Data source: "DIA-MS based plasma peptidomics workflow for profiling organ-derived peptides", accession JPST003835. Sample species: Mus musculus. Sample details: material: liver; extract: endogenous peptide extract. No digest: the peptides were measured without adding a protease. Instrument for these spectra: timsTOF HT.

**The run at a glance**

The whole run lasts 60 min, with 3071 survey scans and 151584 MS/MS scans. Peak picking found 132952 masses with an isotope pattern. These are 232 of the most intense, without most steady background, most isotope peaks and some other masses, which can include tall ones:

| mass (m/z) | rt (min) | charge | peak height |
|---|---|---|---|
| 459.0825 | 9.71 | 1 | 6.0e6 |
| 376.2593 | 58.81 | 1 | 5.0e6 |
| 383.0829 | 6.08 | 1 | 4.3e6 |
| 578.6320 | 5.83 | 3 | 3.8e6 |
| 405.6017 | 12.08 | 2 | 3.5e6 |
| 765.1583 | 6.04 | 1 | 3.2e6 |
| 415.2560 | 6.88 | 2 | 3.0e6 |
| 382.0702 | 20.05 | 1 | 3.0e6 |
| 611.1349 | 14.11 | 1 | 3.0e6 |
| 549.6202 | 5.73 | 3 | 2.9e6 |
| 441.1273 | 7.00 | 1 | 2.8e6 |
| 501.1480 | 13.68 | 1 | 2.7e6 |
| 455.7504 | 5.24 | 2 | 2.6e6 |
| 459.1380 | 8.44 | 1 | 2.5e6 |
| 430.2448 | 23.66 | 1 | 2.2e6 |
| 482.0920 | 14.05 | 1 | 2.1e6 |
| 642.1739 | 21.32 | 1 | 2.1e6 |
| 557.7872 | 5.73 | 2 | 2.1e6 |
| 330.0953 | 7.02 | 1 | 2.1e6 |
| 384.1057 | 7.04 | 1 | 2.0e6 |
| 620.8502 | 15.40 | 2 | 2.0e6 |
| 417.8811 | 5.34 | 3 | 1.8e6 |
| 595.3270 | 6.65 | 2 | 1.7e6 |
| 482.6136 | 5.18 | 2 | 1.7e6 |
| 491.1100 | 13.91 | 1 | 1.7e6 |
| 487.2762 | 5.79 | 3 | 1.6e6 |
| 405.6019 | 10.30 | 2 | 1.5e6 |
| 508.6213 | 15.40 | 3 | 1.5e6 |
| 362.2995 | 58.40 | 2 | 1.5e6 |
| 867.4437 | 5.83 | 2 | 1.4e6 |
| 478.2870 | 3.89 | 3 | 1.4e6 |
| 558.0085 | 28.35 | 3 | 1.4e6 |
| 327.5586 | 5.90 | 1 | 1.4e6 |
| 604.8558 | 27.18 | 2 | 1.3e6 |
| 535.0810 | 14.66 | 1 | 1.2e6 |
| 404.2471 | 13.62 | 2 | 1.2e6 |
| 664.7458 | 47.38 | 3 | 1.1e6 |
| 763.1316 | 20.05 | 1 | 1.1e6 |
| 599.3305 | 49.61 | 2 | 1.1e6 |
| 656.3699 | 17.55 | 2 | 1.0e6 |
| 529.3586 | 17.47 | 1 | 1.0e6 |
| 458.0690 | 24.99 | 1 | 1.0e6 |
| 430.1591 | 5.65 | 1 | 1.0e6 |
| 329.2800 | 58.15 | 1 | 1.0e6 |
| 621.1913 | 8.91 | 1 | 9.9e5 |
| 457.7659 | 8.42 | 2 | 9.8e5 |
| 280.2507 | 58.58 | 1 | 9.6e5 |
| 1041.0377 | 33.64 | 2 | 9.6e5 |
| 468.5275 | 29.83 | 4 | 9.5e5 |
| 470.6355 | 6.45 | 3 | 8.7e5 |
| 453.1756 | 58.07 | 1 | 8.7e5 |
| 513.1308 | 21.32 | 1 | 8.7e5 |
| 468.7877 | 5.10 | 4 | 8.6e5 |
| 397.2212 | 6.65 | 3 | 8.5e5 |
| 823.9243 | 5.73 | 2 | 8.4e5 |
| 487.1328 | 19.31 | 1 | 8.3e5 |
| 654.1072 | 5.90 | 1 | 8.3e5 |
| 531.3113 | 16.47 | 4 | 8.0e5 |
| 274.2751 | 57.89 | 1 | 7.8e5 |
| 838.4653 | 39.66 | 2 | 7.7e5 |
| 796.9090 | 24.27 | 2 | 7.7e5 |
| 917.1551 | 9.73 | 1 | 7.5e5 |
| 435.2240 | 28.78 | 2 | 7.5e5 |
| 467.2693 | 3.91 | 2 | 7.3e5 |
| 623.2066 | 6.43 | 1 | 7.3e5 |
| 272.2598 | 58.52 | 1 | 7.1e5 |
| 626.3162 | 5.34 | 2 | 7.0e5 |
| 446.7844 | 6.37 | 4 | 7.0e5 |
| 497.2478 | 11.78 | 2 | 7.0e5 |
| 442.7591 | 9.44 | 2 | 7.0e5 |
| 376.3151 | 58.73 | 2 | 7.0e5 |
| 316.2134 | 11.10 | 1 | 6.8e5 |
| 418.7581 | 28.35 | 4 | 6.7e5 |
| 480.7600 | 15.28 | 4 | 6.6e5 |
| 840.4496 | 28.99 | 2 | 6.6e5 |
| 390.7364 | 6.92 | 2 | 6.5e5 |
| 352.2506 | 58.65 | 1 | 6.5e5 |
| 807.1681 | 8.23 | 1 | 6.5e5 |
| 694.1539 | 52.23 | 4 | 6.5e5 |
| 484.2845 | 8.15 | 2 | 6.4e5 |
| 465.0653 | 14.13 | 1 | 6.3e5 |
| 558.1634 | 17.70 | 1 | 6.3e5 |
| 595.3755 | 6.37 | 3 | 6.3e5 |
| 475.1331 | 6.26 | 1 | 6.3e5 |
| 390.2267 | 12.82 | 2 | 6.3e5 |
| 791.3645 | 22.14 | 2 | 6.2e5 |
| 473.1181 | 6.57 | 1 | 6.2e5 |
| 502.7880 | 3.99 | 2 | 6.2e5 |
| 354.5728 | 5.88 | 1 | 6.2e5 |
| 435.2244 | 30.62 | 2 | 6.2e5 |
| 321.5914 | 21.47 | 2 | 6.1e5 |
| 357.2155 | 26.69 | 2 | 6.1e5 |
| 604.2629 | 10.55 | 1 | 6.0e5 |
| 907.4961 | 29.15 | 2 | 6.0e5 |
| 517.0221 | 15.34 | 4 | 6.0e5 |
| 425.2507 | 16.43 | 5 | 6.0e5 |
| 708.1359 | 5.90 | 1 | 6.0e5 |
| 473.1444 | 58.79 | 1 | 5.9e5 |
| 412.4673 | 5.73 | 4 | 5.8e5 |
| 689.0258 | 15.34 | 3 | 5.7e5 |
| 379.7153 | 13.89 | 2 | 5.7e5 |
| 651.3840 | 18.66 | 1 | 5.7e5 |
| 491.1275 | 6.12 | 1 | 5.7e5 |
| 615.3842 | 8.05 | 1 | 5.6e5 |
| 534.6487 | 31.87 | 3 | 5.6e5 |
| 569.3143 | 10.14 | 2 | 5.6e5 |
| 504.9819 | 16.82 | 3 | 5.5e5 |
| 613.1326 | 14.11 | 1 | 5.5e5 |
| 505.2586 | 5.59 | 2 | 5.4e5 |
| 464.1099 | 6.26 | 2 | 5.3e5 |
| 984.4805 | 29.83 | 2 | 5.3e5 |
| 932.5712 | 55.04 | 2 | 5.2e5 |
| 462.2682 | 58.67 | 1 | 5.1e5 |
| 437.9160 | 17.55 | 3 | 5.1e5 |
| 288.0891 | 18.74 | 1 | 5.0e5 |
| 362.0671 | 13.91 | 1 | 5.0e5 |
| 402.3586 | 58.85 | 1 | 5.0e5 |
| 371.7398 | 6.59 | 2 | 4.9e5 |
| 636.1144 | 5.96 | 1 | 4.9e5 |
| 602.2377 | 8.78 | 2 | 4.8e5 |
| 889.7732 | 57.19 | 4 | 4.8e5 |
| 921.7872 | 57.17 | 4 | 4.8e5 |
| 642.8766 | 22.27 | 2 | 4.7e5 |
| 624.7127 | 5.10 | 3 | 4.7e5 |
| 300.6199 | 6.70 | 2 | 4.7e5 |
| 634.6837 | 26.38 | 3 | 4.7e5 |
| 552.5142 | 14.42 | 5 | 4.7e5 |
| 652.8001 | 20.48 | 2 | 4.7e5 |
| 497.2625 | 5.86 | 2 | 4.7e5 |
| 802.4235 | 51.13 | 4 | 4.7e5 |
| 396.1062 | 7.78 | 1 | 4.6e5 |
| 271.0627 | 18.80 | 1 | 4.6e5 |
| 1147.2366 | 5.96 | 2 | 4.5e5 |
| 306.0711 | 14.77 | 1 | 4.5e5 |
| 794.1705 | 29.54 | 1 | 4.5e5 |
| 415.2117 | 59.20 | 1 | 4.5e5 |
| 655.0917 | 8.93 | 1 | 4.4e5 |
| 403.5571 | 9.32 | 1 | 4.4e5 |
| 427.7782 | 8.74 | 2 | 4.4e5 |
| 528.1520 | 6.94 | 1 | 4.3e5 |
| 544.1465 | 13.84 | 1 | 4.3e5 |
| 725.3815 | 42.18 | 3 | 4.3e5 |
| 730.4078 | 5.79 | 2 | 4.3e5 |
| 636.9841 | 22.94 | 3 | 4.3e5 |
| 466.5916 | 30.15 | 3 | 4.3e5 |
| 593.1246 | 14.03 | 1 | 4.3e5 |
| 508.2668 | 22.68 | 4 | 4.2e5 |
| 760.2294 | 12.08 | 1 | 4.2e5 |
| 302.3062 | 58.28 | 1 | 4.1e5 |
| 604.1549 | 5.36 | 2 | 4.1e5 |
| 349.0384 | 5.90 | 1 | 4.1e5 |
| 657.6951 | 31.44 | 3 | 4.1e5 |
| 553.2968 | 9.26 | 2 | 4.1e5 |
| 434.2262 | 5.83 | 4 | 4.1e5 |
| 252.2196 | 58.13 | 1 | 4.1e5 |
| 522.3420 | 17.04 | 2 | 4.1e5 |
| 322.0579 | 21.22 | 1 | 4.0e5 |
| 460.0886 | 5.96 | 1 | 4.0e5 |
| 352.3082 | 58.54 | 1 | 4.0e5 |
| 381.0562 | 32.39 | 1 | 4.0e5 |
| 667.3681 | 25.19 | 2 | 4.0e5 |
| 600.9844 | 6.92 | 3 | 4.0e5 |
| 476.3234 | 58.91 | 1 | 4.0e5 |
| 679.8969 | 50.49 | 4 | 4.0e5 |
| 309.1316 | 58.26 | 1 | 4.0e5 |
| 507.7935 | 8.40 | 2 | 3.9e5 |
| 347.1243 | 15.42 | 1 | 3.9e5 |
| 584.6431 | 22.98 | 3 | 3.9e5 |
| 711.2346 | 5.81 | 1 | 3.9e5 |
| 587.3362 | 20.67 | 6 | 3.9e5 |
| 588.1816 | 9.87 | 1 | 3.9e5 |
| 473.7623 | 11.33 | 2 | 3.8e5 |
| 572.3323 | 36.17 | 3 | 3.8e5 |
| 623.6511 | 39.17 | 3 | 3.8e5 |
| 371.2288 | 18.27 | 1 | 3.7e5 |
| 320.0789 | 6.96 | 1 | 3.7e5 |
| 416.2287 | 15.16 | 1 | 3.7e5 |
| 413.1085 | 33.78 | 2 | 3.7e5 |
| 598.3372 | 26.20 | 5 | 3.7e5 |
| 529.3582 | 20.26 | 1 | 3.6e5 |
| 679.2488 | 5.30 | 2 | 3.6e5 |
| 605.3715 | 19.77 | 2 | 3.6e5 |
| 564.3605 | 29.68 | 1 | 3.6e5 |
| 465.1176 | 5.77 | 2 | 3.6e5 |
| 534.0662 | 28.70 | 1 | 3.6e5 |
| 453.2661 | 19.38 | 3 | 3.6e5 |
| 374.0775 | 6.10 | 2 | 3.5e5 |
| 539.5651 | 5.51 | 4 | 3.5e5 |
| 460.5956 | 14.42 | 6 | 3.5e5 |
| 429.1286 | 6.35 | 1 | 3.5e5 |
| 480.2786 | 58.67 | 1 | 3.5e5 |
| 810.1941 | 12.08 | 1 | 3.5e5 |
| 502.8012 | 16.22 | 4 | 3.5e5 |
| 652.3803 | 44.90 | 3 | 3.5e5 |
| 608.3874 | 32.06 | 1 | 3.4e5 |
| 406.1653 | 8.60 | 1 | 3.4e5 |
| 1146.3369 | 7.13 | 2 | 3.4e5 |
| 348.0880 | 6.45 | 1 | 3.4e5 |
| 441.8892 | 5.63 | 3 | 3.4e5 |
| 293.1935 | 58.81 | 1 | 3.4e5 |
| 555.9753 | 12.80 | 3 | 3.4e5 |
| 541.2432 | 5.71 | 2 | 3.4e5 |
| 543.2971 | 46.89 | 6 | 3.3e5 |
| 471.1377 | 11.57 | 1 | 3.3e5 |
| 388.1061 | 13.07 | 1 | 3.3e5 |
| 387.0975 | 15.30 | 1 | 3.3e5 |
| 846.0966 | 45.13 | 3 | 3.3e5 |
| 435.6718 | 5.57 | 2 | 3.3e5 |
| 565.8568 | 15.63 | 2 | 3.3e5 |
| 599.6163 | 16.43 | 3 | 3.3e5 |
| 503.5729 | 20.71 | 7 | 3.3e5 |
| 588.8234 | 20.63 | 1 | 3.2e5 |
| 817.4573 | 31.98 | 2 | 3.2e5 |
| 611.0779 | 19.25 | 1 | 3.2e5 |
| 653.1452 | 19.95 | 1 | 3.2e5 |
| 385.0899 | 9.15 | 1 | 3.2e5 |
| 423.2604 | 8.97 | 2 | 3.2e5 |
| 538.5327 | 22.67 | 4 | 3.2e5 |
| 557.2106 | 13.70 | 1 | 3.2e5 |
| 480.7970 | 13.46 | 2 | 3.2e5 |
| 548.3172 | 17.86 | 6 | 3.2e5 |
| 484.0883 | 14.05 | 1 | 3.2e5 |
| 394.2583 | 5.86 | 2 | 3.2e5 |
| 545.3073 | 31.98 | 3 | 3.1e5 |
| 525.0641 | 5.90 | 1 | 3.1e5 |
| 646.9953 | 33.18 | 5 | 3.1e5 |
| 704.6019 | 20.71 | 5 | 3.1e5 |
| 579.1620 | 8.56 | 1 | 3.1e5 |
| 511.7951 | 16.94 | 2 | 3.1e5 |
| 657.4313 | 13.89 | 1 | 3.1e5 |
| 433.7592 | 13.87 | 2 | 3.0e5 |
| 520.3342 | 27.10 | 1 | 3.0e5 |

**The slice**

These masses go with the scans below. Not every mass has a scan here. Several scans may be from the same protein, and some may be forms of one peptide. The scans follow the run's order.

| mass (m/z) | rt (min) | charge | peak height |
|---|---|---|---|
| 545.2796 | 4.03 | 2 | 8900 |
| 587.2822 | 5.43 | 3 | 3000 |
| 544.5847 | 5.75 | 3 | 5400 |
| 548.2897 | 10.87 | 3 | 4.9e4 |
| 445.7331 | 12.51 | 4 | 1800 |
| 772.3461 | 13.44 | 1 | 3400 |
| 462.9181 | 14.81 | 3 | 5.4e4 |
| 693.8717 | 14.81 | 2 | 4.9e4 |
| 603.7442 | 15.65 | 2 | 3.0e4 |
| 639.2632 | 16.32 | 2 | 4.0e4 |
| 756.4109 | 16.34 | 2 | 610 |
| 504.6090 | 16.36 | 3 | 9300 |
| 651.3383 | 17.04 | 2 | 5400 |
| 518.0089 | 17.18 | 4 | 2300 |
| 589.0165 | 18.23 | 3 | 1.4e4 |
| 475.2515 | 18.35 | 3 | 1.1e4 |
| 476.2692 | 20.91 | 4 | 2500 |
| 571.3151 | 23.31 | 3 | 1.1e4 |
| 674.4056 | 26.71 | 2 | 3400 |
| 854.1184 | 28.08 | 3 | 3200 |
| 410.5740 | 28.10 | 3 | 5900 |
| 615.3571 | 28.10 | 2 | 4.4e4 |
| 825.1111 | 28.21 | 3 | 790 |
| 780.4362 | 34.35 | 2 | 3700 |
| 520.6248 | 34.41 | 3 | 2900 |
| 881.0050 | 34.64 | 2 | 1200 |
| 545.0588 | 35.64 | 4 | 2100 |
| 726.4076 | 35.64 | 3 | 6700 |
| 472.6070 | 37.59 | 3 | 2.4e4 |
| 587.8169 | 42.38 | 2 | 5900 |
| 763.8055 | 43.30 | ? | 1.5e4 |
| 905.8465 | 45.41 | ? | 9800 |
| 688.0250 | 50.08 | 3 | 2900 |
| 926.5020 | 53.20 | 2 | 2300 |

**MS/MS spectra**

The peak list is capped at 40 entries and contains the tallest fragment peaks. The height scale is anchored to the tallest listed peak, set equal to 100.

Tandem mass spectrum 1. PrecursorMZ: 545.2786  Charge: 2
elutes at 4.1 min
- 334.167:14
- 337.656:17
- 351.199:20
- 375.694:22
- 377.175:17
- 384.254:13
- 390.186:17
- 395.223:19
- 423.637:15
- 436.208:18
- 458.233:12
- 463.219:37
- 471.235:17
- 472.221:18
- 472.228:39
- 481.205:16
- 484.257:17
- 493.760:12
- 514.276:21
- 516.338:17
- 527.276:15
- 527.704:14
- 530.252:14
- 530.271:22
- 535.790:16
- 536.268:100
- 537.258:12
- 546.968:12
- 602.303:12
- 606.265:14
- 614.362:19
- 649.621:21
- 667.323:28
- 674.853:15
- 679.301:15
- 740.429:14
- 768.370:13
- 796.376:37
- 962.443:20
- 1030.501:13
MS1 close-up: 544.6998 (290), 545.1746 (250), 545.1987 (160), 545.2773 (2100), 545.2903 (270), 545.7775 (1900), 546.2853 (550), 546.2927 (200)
Annotation:
- y3+, 395.223
- b5+, 471.235
- b8+, 796.376
- b9++, 472.221
- y4-H2O+, 514.276
- y5-NH3+, 602.303
- b9-H2O++, 463.219
- a8+, 768.370
- p-H2O++, 536.268
First choice: RGGAESHTFK
Probability: 0.90
Protein: Cysteine-rich protein 1 (Crip1, P63254)

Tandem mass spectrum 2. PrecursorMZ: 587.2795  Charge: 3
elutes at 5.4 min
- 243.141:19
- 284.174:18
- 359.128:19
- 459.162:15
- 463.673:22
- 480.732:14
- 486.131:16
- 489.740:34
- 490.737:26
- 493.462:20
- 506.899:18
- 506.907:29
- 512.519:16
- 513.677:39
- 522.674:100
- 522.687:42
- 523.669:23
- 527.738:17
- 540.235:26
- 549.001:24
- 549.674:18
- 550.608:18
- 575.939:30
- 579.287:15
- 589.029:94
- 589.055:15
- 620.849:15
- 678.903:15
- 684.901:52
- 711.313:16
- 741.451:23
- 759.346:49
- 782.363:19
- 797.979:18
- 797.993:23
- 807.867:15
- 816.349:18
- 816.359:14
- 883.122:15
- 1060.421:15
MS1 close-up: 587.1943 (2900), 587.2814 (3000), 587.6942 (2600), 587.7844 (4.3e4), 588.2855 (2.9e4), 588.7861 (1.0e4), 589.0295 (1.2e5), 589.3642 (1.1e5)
Annotation:
- y2+, 284.174
- y8++, 489.740
- y13++, 759.346
- y14++, 816.359
- b2+, 243.141
- b7+, 782.363
- b9++, 490.737
- y8-H2O++, 480.732
- y14-NH3++, 807.867
First choice: KNPPETDPTEHTEHK
Probability: 0.90
Protein: Carboxylesterase 1C (Ces1c, P23953)

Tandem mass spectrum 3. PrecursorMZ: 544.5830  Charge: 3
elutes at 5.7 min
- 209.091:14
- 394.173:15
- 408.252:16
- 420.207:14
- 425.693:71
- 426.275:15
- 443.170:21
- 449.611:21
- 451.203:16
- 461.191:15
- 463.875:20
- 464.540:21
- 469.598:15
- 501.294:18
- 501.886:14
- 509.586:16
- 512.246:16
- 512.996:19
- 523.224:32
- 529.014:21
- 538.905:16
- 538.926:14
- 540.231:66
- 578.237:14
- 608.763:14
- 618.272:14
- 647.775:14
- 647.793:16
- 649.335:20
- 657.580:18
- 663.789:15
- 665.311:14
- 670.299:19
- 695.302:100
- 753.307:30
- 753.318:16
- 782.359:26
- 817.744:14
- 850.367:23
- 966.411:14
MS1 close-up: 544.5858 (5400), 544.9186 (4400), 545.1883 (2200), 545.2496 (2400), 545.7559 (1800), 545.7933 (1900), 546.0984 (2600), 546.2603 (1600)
Relative to scan 2, the neutral mass is about 128.09 Da lighter. Shared peaks include that scan's b7+. Shifted by that mass, divided by the ion's charge: that scan's y8++ to 425.693 (y7++ here), y13++ to 695.302 (y12++ here).
Annotation:
- y4+, 523.224
- y6+, 753.318
- y7+, 850.367
- y7++, 425.693
- y12++, 695.302
- y13+++, 501.886
- b7+, 782.359
- b6-H2O+, 649.335
- b12-H2O++, 665.311
- p-NH3+++, 538.905
- PPETD internal, 540.231
First choice: KNPPETDPTEHTEH
Probability: 0.90
Protein: Carboxylesterase 1C (Ces1c, P23953)

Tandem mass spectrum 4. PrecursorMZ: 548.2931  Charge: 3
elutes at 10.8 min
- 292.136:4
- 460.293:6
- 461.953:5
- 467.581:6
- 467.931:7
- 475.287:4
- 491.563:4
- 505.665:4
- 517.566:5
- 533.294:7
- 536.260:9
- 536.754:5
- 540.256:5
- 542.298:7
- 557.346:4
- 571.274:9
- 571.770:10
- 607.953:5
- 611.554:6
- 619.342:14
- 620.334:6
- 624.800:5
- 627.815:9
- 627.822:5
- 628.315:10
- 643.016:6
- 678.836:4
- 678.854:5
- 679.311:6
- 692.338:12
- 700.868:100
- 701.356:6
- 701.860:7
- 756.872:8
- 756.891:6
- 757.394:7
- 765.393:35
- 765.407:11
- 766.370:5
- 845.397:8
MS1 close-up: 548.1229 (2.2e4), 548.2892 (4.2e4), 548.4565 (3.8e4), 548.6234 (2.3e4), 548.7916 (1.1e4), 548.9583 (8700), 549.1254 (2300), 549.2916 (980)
Annotation:
- y9++, 533.294
- y11++, 619.342
- y12++, 700.868
- y12+++, 467.581
- y13++, 765.393
- b12++, 692.338
- y13-NH3++, 756.872
First choice: LEYTATDRHPQALK
Probability: 0.90
Protein: Fatty acid synthase (Fasn, P19096)

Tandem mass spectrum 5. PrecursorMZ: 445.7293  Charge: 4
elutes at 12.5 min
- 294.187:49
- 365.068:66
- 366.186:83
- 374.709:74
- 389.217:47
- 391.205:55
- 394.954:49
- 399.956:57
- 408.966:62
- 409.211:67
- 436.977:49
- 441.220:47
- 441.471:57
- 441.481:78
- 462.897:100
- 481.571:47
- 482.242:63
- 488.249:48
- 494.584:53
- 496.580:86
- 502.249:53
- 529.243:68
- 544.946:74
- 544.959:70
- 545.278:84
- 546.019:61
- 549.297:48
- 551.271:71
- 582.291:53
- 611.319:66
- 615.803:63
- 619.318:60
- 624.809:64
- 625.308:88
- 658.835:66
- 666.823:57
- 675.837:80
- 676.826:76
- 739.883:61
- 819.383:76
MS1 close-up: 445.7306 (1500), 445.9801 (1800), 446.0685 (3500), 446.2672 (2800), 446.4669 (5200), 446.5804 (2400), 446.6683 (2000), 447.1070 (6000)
Annotation:
- y2+, 294.187
- y5+, 619.318
- y7+, 819.383
- y10++, 545.278
- y13++, 675.837
- y14++, 739.883
- y16+++, 544.946
- y16++++, 408.966
- b13++, 624.809
- y13-H2O++, 666.823
- b13-H2O++, 615.803
- p-H2O++++, 441.220
- p-NH3++++, 441.471
- b13++ M+1, 625.308
First choice: FGPKGFGRGGAESHTFK
Probability: 0.99
Protein: Cysteine-rich protein 1 (Crip1, P63254)

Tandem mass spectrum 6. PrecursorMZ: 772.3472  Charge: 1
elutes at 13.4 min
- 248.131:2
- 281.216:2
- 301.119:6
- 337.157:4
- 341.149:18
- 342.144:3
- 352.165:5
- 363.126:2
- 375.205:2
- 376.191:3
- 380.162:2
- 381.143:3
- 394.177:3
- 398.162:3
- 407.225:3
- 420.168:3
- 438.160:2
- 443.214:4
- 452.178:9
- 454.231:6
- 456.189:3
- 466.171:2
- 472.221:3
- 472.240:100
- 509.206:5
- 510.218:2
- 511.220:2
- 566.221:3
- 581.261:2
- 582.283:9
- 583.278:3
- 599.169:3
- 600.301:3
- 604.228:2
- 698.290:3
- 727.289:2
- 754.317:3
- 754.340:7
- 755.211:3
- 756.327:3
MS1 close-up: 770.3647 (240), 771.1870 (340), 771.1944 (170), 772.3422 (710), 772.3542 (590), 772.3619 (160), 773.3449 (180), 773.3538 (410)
Annotation:
- y5+, 472.240
- y6+, 600.301
- b3+, 301.119
- b4+, 398.162
- y5-H2O+, 454.231
- y6-H2O+, 582.283
- y6-NH3+, 583.278
- y7-NH3+, 698.290
- b4-H2O+, 380.162
- b4-NH3+, 381.143
- b5-NH3+, 438.160
- b6-NH3+, 509.206
- p-H2O+, 754.340
First choice: GDQPGADL
Probability: 0.90
Protein: Methylmalonate-semialdehyde/malonate-semialdehyde dehydrogenase [acylating], mitochondrial (Aldh6a1, Q9EQ20)

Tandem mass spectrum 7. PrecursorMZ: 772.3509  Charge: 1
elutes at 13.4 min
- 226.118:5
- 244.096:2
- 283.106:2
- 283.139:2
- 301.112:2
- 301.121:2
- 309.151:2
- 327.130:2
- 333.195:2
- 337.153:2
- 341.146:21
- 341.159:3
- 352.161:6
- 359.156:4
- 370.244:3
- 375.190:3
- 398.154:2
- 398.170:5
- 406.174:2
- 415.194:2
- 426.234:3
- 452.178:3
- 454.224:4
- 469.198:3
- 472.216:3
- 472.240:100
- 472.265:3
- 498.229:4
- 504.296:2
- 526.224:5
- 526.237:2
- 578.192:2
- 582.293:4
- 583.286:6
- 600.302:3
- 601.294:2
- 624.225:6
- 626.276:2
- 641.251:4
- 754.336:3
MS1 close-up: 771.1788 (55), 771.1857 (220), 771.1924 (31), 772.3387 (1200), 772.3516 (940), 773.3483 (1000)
Same precursor as scan 6 and at about the same time. Recurring here: that scan's b3+, b4+, y5+ and y6+.
Annotation:
- y4+, 375.190
- y5+, 472.240
- y6+, 600.302
- b3+, 301.112
- b4+, 398.170
- b6+, 526.224
- b7+, 641.251
- y5-H2O+, 454.224
- y6-H2O+, 582.293
- b7-NH3+, 624.225
- a6+, 498.229
- p-H2O+, 754.336
- QP internal, 226.118
- QPG internal, 283.139
- DQP internal, 341.146
First choice: GDQPGADL
Probability: 0.99
Protein: Methylmalonate-semialdehyde/malonate-semialdehyde dehydrogenase [acylating], mitochondrial (Aldh6a1, Q9EQ20)

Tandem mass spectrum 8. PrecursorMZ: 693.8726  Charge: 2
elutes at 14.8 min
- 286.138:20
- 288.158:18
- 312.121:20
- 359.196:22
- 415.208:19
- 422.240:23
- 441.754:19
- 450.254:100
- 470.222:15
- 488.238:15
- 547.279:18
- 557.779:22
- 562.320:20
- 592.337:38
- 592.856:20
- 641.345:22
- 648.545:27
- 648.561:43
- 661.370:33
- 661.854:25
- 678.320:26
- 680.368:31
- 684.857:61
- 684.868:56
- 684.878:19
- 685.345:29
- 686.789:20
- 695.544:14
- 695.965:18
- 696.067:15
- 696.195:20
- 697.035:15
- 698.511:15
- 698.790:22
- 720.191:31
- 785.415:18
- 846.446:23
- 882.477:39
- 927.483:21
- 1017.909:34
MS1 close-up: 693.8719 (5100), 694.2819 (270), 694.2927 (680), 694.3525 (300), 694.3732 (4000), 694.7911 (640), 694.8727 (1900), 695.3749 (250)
Annotation:
- y5+, 547.279
- y8++, 450.254
- b3+, 288.158
- b4+, 359.196
- b5+, 488.238
- b9+, 927.483
- y7-NH3+, 785.415
- y8-NH3+, 882.477
- y12-H2O++, 641.345
- b5-H2O+, 470.222
- p-H2O++, 684.868
- p-NH3++, 685.345
First choice: SSLAEPRVSVREG
Probability: 0.90
Protein: Fatty acid synthase (Fasn, P19096)

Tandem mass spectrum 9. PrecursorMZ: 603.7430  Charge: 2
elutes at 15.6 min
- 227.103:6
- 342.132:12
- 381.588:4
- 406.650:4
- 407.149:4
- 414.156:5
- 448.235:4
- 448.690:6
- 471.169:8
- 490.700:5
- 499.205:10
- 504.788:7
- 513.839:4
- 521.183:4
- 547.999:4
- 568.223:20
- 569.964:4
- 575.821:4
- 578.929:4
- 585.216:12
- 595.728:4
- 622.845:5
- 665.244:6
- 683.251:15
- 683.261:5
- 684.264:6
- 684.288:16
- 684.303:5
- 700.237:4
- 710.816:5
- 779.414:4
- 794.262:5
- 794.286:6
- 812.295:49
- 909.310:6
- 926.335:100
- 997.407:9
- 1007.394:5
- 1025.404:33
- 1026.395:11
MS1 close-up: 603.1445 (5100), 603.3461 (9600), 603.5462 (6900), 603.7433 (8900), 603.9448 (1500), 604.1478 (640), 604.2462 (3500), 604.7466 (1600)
Annotation:
- b3+, 342.132
- b5+, 568.223
- b6+, 683.251
- b7+, 812.295
- b8+, 926.335
- b9+, 1025.404
- b6-H2O+, 665.244
- b7-H2O+, 794.286
- b8-NH3+, 909.310
- b9-H2O+, 1007.394
- a9+, 997.407
- PE internal, 227.103
- EPED internal, 471.169
- PEDEN internal, 585.216
First choice: DPEPEDENVY
Probability: 0.98
Protein: NADH dehydrogenase [ubiquinone] 1 beta subcomplex subunit 11, mitochondrial (Ndufb11, O09111)

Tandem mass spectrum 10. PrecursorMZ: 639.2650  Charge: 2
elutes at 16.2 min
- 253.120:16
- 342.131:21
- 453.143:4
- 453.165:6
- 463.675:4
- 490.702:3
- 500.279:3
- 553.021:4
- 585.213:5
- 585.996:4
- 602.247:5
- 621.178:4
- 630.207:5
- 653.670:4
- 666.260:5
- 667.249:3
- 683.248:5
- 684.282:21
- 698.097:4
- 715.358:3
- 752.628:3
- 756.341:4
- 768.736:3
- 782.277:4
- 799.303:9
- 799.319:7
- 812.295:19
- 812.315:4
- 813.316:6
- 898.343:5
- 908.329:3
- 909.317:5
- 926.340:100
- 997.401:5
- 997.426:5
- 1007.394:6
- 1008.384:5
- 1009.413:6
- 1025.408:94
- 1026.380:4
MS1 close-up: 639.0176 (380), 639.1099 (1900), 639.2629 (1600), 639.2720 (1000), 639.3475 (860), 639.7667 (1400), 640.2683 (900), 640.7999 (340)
Relative to scan 9, this peptide measures about 71.04 Da heavier. Shared peaks include scan 9's b3+, b6+, b7+, b8+ and b9+.
Annotation:
- y2+, 253.120
- b3+, 342.131
- b6+, 683.248
- b7+, 812.295
- b8+, 926.340
- b9+, 1025.408
- b8-H2O+, 908.329
- b8-NH3+, 909.317
- b9-H2O+, 1007.394
- b9-NH3+, 1008.384
- a8+, 898.343
- PEDEN internal, 585.213
- PEDENV internal, 684.282
First choice: DPEPEDENVYA
Probability: 0.98
Protein: NADH dehydrogenase [ubiquinone] 1 beta subcomplex subunit 11, mitochondrial (Ndufb11, O09111)

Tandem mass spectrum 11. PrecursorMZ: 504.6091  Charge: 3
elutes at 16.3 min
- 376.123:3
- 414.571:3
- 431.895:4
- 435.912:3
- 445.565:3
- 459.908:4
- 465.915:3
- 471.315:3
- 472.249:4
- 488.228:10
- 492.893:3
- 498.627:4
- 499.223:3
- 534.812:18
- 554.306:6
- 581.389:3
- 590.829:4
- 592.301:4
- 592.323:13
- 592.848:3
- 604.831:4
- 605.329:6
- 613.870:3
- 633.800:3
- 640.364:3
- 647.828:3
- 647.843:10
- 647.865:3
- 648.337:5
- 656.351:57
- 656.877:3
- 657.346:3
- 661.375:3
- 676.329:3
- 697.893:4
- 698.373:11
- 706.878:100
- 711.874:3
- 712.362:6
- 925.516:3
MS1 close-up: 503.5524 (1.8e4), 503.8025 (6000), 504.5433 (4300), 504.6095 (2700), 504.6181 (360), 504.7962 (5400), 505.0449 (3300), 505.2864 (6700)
Annotation:
- y3+, 488.228
- y8++, 534.812
- y9++, 592.323
- y10++, 656.351
- y11++, 706.878
- y10-NH3++, 647.843
- y11-NH3++, 698.373
- PARKK internal, 581.389
First choice: VTQDPARKKPWW
Probability: 0.90
Protein: 3-hydroxyanthranilate 3,4-dioxygenase (Haao, Q78JT3)

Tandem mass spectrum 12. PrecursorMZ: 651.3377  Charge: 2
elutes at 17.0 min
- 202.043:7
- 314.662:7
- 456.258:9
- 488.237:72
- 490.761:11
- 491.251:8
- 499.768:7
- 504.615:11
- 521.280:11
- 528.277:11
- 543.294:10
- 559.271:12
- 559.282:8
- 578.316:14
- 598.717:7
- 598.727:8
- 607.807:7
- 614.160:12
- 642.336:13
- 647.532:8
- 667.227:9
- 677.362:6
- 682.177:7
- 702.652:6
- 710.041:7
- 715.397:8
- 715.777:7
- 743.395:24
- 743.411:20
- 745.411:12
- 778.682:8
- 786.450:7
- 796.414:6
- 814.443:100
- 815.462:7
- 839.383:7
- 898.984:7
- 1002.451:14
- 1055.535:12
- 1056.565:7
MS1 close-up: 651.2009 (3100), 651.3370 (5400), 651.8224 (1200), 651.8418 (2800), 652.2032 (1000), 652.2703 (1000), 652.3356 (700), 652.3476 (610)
Annotation:
- y5+, 488.237
- y6+, 559.271
- y11++, 543.294
- b7+, 743.411
- b8+, 814.443
- b9++, 456.258
- b10++, 499.768
- b11+, 1055.535
- b11++, 528.277
- b10-H2O++, 490.761
- b10-NH3++, 491.251
- a8+, 786.450
- p-H2O++, 642.336
First choice: ESSRAVIAPSGVE
Probability: 0.98
Protein: NADH dehydrogenase [ubiquinone] 1 beta subcomplex subunit 11, mitochondrial (Ndufb11, O09111)

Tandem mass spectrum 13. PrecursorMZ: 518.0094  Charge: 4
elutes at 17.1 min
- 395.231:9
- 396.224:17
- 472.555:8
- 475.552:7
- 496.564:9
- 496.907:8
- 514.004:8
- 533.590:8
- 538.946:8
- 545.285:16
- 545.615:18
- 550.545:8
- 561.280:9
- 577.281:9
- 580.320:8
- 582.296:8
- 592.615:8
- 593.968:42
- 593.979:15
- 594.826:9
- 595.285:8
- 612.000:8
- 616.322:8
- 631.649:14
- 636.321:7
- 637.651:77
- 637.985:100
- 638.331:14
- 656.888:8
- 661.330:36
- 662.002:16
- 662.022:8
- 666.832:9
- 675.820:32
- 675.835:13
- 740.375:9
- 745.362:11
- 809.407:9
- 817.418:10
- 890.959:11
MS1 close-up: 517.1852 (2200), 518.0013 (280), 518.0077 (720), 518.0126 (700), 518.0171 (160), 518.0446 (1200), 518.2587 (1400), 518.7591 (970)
Annotation:
- y3+, 395.231
- y13++, 675.835
- y17+++, 593.968
- y18+++, 637.651
- b14++, 661.330
- b18+++, 592.615
- y13-H2O++, 666.832
- y18+++ M+1, 637.985
First choice: SAMFGPKGFGRGGAESHTFK
Probability: 0.90
Protein: Cysteine-rich protein 1 (Crip1, P63254)

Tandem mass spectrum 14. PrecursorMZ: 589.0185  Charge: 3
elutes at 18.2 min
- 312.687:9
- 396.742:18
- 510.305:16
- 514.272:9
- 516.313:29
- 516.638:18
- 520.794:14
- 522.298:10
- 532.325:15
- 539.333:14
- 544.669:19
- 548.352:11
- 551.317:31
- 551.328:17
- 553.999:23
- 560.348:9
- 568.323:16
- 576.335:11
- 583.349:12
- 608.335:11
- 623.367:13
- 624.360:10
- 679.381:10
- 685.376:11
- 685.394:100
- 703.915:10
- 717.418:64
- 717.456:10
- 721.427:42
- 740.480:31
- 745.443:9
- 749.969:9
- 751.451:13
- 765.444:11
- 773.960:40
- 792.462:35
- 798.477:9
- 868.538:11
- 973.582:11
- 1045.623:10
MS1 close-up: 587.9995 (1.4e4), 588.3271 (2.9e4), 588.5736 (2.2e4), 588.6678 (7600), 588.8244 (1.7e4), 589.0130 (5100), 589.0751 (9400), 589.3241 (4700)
Annotation:
- y6+, 717.456
- y8+, 973.582
- y12++, 685.394
- b7+, 721.427
- b8+, 792.462
- b8++, 396.742
- b13++, 717.418
- b14++, 773.960
- b14-NH3++, 765.444
- p-NH3+++, 583.349
- QQTR internal, 514.272
- PKPEV internal, 551.317
First choice: LGPKPEVAQQTRKILS
Probability: 0.90
Protein: Coatomer subunit alpha (Copa, Q8CIE6)

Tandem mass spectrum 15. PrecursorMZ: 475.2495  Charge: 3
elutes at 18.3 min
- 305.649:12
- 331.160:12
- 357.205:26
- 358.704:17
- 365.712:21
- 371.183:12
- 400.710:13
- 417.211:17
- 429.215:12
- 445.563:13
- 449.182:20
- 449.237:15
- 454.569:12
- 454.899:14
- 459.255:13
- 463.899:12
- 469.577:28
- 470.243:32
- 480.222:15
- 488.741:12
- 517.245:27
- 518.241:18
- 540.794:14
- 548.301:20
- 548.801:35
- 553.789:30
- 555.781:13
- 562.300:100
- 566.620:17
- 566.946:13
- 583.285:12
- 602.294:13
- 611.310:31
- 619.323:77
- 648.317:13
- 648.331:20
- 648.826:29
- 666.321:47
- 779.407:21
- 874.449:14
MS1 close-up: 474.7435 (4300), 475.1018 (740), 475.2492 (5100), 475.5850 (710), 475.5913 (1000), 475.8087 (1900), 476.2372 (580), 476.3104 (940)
Annotation:
- y6+, 666.321
- y7+, 779.407
- y11++, 648.317
- b3+, 331.160
- b4+, 459.255
- b9++, 562.300
- b10++, 619.323
- b9-NH3++, 553.789
- p-NH3+++, 469.577
- DIHN internal, 480.222
- SDKW internal, 517.245
First choice: KSDKWIDIHNPA
Probability: 0.99
Protein: Methylmalonate-semialdehyde/malonate-semialdehyde dehydrogenase [acylating], mitochondrial (Aldh6a1, Q9EQ20)

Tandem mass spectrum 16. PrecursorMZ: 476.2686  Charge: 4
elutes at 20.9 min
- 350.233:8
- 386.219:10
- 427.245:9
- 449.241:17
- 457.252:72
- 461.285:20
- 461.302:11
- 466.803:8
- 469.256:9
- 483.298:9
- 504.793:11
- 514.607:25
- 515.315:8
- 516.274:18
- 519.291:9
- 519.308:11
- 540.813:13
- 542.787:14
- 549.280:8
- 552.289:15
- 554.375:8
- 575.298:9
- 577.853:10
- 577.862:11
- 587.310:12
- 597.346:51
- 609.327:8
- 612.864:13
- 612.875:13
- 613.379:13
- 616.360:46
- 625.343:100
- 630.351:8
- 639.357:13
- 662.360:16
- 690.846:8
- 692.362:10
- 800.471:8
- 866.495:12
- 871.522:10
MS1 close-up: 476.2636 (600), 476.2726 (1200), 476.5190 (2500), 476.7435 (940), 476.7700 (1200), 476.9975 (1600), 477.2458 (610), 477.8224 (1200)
Annotation:
- y4+, 519.308
- y5+, 616.360
- y7+, 800.471
- y8+, 871.522
- y9++, 504.793
- y12++, 639.357
- b3+, 386.219
- b4+, 457.252
- b6+, 625.343
- b10++, 516.274
- b12++, 587.310
- y12-H2O++, 630.351
- b11-H2O++, 542.787
- a6+, 597.346
- LPHL internal, 461.285
- PTAHAA internal, 549.280
- PAPTAH internal, 575.298
First choice: TRQAPAPTAHAALPHLLH
Probability: 0.99
Protein: Fatty acid synthase (Fasn, P19096)

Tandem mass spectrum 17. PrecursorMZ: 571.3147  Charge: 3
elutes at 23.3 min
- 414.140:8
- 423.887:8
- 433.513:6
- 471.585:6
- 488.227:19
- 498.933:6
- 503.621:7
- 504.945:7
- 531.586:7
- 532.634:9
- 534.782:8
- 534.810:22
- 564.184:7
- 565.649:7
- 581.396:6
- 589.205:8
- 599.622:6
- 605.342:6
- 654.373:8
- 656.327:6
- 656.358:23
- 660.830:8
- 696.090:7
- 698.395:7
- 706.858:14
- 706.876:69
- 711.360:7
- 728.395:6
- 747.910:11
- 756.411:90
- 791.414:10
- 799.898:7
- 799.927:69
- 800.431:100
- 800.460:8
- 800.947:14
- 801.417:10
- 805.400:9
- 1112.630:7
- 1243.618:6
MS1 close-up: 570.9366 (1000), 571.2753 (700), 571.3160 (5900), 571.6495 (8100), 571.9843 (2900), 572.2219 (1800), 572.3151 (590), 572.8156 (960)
Relative to scan 11, this peptide measures about 200.12 Da heavier. Shared peaks include scan 11's y3+, y8++, y10++ and y11++.
Annotation:
- y3+, 488.227
- y8++, 534.810
- y10++, 656.358
- y11++, 706.876
- y11+++, 471.585
- y12++, 756.411
- y13++, 799.927
- y13-NH3++, 791.414
- y13++ M+1, 800.431
First choice: LSVTQDPARKKPWW
Probability: 0.90
Protein: 3-hydroxyanthranilate 3,4-dioxygenase (Haao, Q78JT3)

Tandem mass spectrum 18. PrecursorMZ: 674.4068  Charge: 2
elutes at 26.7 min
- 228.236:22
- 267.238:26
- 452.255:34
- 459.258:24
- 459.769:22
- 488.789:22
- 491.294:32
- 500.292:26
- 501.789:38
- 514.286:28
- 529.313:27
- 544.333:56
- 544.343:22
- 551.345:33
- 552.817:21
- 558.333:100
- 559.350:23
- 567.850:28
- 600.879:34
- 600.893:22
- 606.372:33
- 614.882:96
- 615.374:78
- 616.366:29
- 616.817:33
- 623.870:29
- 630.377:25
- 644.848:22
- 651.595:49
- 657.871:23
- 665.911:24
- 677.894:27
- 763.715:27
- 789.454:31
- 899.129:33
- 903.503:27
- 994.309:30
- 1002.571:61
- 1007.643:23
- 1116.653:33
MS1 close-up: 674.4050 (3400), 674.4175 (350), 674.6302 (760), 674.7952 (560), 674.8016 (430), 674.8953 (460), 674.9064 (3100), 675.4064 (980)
Annotation:
- y9++, 567.850
- b7+, 903.503
- b7++, 452.255
- b8+, 1002.571
- b8++, 501.789
- b9++, 558.333
- b10++, 614.882
First choice: VNEYKRIVLLT
Probability: 0.99
Protein: Pyrin and HIN domain-containing protein 1-like (Ifi214, Q504N7) (or a close relative)

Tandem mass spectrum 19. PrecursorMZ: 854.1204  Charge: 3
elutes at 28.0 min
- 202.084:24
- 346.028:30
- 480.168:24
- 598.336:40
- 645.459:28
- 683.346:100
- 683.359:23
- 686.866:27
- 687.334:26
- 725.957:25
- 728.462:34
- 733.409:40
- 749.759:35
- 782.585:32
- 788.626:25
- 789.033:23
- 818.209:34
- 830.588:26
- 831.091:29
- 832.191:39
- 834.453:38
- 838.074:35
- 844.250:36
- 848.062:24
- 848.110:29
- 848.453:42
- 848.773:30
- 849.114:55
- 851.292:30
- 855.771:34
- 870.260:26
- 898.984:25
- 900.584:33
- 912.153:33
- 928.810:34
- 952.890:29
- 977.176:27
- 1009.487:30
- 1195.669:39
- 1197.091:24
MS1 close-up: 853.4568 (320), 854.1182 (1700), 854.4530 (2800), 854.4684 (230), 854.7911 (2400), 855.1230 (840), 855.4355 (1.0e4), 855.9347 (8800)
Annotation:
- y6+, 728.462
- y11+, 1195.669
- y11++, 598.336
- b2+, 202.084
- b10+, 1009.487
- b13++, 683.346
- p-H2O+++, 848.110
- p-NH3+++, 848.453
First choice: SNLSNTSHAPKLDPGSPELQQVLK
Probability: 0.60
Protein: Fatty acid synthase (Fasn, P19096), if the peptide is right

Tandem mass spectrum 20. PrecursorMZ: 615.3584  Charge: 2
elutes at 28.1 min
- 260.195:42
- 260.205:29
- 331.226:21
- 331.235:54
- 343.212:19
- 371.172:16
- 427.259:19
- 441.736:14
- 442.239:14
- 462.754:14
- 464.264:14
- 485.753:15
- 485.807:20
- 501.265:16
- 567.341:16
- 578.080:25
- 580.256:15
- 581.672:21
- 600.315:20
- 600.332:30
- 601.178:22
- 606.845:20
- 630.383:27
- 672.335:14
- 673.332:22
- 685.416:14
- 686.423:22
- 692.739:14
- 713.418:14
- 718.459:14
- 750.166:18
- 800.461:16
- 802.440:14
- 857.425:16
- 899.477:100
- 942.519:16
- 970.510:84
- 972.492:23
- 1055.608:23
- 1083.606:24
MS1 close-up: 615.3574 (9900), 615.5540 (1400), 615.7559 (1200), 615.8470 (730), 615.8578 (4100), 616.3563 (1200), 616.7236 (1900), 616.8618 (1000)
Annotation:
- y2+, 260.195
- y3+, 331.235
- y6+, 630.383
- b4+, 501.265
- b5+, 600.332
- b6+, 713.418
- b8+, 899.477
- b9+, 970.510
- b9++, 485.753
- b10+, 1083.606
- b8-NH3++, 441.736
- a6+, 685.416
- a9+, 942.519
- a10+, 1055.608
- p-NH3++, 606.845
- b8-NH3++ M+1, 442.239
First choice: VRMNVLADALK
Probability: 0.99
Protein: Small ribosomal subunit protein uS8 (Rps15a, P62245)

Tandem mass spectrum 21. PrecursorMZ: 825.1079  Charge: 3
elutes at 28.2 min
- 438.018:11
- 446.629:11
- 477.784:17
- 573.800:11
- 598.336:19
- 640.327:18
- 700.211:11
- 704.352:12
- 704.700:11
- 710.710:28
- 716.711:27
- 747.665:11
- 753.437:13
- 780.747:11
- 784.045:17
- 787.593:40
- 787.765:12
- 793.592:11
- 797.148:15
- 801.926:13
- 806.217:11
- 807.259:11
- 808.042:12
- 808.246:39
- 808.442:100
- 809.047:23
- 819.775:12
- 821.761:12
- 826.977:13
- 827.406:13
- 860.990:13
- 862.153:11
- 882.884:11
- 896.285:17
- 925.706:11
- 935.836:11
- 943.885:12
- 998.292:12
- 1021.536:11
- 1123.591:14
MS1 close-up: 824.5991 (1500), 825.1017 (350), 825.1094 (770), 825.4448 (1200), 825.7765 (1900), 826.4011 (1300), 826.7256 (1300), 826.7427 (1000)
Annotation:
- y8++, 477.784
- y11++, 598.336
- y21++, 1123.591
- b11-NH3++, 573.800
First choice: NLSNTSHAPKLDPGSPELQQVLK
Probability: 0.60
Protein: Fatty acid synthase (Fasn, P19096), if the peptide is right

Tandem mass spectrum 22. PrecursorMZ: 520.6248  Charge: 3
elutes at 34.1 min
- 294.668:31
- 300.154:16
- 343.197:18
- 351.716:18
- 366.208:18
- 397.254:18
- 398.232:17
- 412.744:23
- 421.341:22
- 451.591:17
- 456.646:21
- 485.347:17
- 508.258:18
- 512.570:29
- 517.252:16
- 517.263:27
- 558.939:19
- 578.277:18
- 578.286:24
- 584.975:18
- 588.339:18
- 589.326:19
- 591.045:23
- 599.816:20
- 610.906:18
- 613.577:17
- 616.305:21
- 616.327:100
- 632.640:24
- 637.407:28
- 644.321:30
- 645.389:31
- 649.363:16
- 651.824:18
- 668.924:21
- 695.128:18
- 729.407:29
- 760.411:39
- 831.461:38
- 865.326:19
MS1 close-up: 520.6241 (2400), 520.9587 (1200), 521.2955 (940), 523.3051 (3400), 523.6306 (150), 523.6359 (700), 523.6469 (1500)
Annotation:
- y6+, 645.389
- y7+, 760.411
- y8+, 831.461
- b4+, 517.252
- b5+, 616.327
- b6+, 729.407
- b5-NH3++, 300.154
First choice: VRM(+15.99)NVLADALKSIN
Probability: 0.90
Protein: Small ribosomal subunit protein uS8 (Rps15a, P62245)

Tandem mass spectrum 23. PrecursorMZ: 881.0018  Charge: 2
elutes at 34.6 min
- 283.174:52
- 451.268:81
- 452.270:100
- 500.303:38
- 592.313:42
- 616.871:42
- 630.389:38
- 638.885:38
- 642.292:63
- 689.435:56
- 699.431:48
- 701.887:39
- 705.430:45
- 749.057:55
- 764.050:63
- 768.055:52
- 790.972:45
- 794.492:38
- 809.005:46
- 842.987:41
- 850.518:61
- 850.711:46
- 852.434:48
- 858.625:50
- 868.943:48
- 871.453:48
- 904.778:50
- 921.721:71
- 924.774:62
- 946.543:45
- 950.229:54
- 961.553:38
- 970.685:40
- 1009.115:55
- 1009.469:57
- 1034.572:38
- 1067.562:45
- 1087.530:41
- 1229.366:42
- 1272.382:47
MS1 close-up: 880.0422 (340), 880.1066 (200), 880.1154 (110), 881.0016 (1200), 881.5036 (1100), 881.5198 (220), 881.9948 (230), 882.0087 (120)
Annotation:
- b4+, 451.268
First choice: HSLLPPVVDTTQGKVLG
Probability: 0.60
Protein: Carboxylesterase 1C (Ces1c, P23953), if the peptide is right

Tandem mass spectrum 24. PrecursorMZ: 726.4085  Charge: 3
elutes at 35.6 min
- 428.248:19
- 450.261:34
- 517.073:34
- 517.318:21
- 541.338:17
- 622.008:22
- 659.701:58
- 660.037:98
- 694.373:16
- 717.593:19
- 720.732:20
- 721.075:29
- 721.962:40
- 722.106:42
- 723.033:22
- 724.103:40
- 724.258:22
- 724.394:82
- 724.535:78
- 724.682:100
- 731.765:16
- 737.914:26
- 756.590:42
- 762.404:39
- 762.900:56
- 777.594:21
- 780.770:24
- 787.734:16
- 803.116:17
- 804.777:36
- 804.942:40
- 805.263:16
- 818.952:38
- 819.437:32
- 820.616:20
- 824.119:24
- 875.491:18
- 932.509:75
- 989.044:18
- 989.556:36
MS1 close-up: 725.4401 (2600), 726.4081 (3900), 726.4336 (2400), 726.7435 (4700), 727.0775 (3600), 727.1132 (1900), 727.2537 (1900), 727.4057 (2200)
Annotation:
- y8++, 450.261
- y14++, 762.404
- y15++, 818.952
- y16++, 875.491
- y17++, 932.509
- y17+++, 622.008
- y18++, 989.044
- y18+++, 659.701
- b4+, 428.248
- b5+, 541.338
- p-NH3+++, 720.732
- y18+++ M+1, 660.037
- y14++ M+1, 762.900
First choice: SIINIIHSSLAEPRVSVREG
Probability: 0.90
Protein: Fatty acid synthase (Fasn, P19096)

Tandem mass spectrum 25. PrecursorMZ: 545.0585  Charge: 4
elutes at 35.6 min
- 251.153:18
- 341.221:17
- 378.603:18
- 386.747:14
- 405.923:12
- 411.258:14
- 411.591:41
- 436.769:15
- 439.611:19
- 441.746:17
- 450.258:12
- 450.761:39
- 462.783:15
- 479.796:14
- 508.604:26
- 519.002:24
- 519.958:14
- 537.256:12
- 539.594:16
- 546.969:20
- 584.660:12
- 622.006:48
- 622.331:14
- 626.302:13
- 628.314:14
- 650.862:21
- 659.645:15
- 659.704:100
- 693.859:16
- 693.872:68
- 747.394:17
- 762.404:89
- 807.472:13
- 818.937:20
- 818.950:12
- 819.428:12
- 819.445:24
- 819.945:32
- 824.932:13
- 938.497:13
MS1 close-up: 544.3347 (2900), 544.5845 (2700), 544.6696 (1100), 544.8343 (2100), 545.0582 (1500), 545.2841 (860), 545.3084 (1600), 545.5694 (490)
Same neutral mass as scan 24, in a different charge state and at about the same time. Shared peaks include that scan's y8++, y14++, y15++, y17+++ and y18+++.
Annotation:
- y8++, 450.258
- y13++, 693.872
- y14++, 762.404
- y14+++, 508.604
- y15++, 818.937
- y17+++, 622.006
- y18+++, 659.704
- y8-NH3++, 441.746
- IH internal, 251.153
- IIN internal, 341.221
- y15++ M+1, 819.445
- y15++ M+2, 819.945
First choice: SIINIIHSSLAEPRVSVREG
Probability: 0.90
Protein: Fatty acid synthase (Fasn, P19096)

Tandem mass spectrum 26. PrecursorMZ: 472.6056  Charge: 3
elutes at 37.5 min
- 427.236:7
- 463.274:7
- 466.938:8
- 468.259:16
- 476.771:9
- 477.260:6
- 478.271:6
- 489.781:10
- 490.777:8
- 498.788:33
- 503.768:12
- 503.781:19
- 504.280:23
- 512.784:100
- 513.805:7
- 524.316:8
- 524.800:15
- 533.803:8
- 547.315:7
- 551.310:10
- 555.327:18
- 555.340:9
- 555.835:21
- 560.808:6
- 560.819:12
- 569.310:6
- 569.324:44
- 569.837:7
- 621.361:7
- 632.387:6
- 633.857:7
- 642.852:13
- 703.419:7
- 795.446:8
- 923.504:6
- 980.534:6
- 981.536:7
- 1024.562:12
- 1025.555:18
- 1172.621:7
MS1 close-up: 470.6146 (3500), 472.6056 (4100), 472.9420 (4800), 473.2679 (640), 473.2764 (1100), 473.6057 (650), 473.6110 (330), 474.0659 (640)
Annotation:
- y6+, 621.361
- b5+, 632.387
- b6+, 795.446
- b8++, 477.260
- b9+, 1024.562
- b9++, 512.784
- b10++, 569.324
- b11++, 642.852
- b8-H2O++, 468.259
- b9-H2O++, 503.781
- b10-NH3++, 560.808
- b11-H2O++, 633.857
- p-NH3+++, 466.938
- b9-H2O++ M+1, 504.280
First choice: LKRSFYGTALFL
Probability: 0.99
Protein: Fatty acid synthase (Fasn, P19096)

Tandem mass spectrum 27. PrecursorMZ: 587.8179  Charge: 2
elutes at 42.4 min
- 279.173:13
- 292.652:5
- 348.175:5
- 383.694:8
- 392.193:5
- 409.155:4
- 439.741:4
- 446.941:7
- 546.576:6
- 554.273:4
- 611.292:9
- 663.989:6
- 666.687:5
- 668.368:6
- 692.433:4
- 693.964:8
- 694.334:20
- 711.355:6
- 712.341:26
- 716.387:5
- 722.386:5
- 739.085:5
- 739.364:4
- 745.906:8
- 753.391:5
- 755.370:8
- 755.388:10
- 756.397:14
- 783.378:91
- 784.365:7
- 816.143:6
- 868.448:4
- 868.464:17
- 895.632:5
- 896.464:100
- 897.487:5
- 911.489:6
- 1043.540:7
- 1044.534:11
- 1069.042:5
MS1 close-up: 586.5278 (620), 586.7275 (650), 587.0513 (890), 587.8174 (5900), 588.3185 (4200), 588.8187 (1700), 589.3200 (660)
Against scan 26, this peptide measures about 241.17 Da lighter. Moved by the same mass, divided by the ion's charge: scan 26's b6+ to 554.273 (b4+ here), b9+ to 783.378 (b7+ here), b9++ to 392.193 (b7++ here).
Annotation:
- y2+, 279.173
- b4+, 554.273
- b5+, 611.292
- b6+, 712.341
- b7+, 783.378
- b7++, 392.193
- b8+, 896.464
- b9+, 1043.540
- b6-H2O+, 694.334
- a7+, 755.388
- a8+, 868.464
First choice: RSFYGTALFL
Probability: 0.99
Protein: Fatty acid synthase (Fasn, P19096)

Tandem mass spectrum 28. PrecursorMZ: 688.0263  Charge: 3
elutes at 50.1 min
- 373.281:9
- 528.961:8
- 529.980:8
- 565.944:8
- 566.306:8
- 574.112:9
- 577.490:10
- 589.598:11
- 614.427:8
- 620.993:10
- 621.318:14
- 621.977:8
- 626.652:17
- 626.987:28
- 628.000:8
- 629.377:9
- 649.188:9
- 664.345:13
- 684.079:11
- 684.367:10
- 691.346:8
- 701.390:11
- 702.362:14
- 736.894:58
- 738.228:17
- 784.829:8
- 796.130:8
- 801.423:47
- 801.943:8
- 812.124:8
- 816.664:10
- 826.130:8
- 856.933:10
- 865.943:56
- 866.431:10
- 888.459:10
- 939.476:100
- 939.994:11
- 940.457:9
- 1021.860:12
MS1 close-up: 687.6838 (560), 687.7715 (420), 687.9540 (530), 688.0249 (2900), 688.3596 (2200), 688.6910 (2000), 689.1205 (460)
Annotation:
- y3+, 373.281
- y6+, 614.427
- y12++, 701.390
- y13++, 736.894
- y14++, 801.423
- y15++, 865.943
- y16++, 939.476
- y16+++, 626.652
- y17+++, 664.345
- y15-H2O++, 856.933
- y16+++ M+1, 626.987
First choice: ALFEEANDSWREVAALLK
Probability: 0.90
Protein: Fatty acid synthase (Fasn, P19096)

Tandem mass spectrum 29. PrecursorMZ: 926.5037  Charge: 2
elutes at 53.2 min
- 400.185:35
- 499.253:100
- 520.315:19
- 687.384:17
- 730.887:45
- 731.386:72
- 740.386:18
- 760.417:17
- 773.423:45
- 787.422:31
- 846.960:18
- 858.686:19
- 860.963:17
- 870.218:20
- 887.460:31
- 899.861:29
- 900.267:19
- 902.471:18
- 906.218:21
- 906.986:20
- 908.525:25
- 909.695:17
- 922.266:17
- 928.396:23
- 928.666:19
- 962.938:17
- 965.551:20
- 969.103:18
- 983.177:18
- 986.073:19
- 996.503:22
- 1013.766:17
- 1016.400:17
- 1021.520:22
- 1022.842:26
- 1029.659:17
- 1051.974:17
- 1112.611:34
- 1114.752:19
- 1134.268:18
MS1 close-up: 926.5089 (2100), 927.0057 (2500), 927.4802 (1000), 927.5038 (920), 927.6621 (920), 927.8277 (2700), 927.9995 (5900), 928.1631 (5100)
Annotation:
- y4+, 520.315
- y7+, 908.525
- y8+, 965.551
- y9+, 1112.611
- b4+, 400.185
- b5+, 499.253
- b7+, 740.386
- b8+, 887.460
- b13++, 730.887
- b14++, 787.422
- b15++, 860.963
- b13++ M+1, 731.386
First choice: DQVGVIQFGPYKQLFL
Probability: 0.99
Protein: Coatomer subunit alpha (Copa, Q8CIE6)

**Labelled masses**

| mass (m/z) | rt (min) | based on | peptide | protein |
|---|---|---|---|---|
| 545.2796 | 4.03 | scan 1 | RGGAESHTFK | Crip1 |
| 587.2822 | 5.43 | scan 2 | KNPPETDPTEHTEHK | Ces1c |
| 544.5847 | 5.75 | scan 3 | KNPPETDPTEHTEH | Ces1c |
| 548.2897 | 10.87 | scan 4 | LEYTATDRHPQALK | Fasn |
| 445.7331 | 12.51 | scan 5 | FGPKGFGRGGAESHTFK | Crip1 |
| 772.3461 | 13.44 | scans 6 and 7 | GDQPGADL | Aldh6a1 |
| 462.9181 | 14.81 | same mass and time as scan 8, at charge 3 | SSLAEPRVSVREG | Fasn |
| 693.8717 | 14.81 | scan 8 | SSLAEPRVSVREG | Fasn |
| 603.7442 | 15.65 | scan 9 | DPEPEDENVY | Ndufb11 |
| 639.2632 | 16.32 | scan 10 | DPEPEDENVYA | Ndufb11 |
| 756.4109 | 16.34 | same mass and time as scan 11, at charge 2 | VTQDPARKKPWW | Haao |
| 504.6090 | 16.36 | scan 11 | VTQDPARKKPWW | Haao |
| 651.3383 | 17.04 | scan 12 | ESSRAVIAPSGVE | Ndufb11 |
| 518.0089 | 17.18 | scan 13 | SAMFGPKGFGRGGAESHTFK | Crip1 |
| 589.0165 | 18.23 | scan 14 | LGPKPEVAQQTRKILS | Copa |
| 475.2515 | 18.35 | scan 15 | KSDKWIDIHNPA | Aldh6a1 |
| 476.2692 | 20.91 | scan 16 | TRQAPAPTAHAALPHLLH | Fasn |
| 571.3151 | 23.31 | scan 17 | LSVTQDPARKKPWW | Haao |
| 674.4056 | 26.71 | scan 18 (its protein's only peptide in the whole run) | VNEYKRIVLLT | Ifi214 (or a close relative) (rests on one peptide) |
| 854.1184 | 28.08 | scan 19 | SNLSNTSHAPKLDPGSPELQQVLK (uncertain) | Fasn, if the peptide is right |
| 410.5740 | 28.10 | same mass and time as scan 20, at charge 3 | VRMNVLADALK | Rps15a |
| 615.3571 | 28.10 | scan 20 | VRMNVLADALK | Rps15a |
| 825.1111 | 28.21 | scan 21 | NLSNTSHAPKLDPGSPELQQVLK (uncertain) | Fasn, if the peptide is right |
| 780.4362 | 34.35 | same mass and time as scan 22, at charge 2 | VRM(+15.99)NVLADALKSIN | Rps15a |
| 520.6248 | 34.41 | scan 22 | VRM(+15.99)NVLADALKSIN | Rps15a |
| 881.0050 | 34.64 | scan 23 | HSLLPPVVDTTQGKVLG (uncertain) | Ces1c, if the peptide is right |
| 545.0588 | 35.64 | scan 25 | SIINIIHSSLAEPRVSVREG | Fasn |
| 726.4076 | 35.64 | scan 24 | SIINIIHSSLAEPRVSVREG | Fasn |
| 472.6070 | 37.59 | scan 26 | LKRSFYGTALFL | Fasn |
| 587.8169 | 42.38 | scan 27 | RSFYGTALFL | Fasn |
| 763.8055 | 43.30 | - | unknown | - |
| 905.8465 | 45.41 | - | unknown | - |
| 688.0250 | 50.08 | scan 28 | ALFEEANDSWREVAALLK | Fasn |
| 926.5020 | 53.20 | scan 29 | DQVGVIQFGPYKQLFL | Copa |

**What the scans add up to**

- Scans 1, 5 and 13: 3 peptides of Cysteine-rich protein 1 (Crip1, P63254). These scans cover residues 58-77 of its 77 residues.
- Scans 2 and 3: 2 peptides of Carboxylesterase 1C (Ces1c, P23953). These scans cover residues 540-554 of its 554 residues. Scan 23 may belong here too.
- Scans 4, 8, 16, 24, 25, 26, 27 and 28: 7 peptides of Fatty acid synthase (Fasn, P19096). These scans cover residues 408-425, 1263-1276, 1385-1396, 1791-1808 and 2485-2504 of its 2504 residues. Scans 19 and 21 may belong here too.
- Scans 6, 7 and 15: 2 peptides of Methylmalonate-semialdehyde/malonate-semialdehyde dehydrogenase [acylating], mitochondrial (Aldh6a1, Q9EQ20). These scans cover residues 52-63 and 348-355 of its 535 residues.
- Scans 9, 10 and 12: 3 peptides of NADH dehydrogenase [ubiquinone] 1 beta subcomplex subunit 11, mitochondrial (Ndufb11, O09111). These scans cover residues 30-42 and 56-66 of its 151 residues.
- Scans 11 and 17: 2 peptides of 3-hydroxyanthranilate 3,4-dioxygenase (Haao, Q78JT3). These scans cover residues 273-286 of its 286 residues.
- Scans 14 and 29: 2 peptides of Coatomer subunit alpha (Copa, Q8CIE6). These scans cover residues 945-960 and 1131-1146 of its 1224 residues.
- Scans 20 and 22: 2 peptides of Small ribosomal subunit protein uS8 (Rps15a, P62245). These scans cover residues 2-15 of its 130 residues.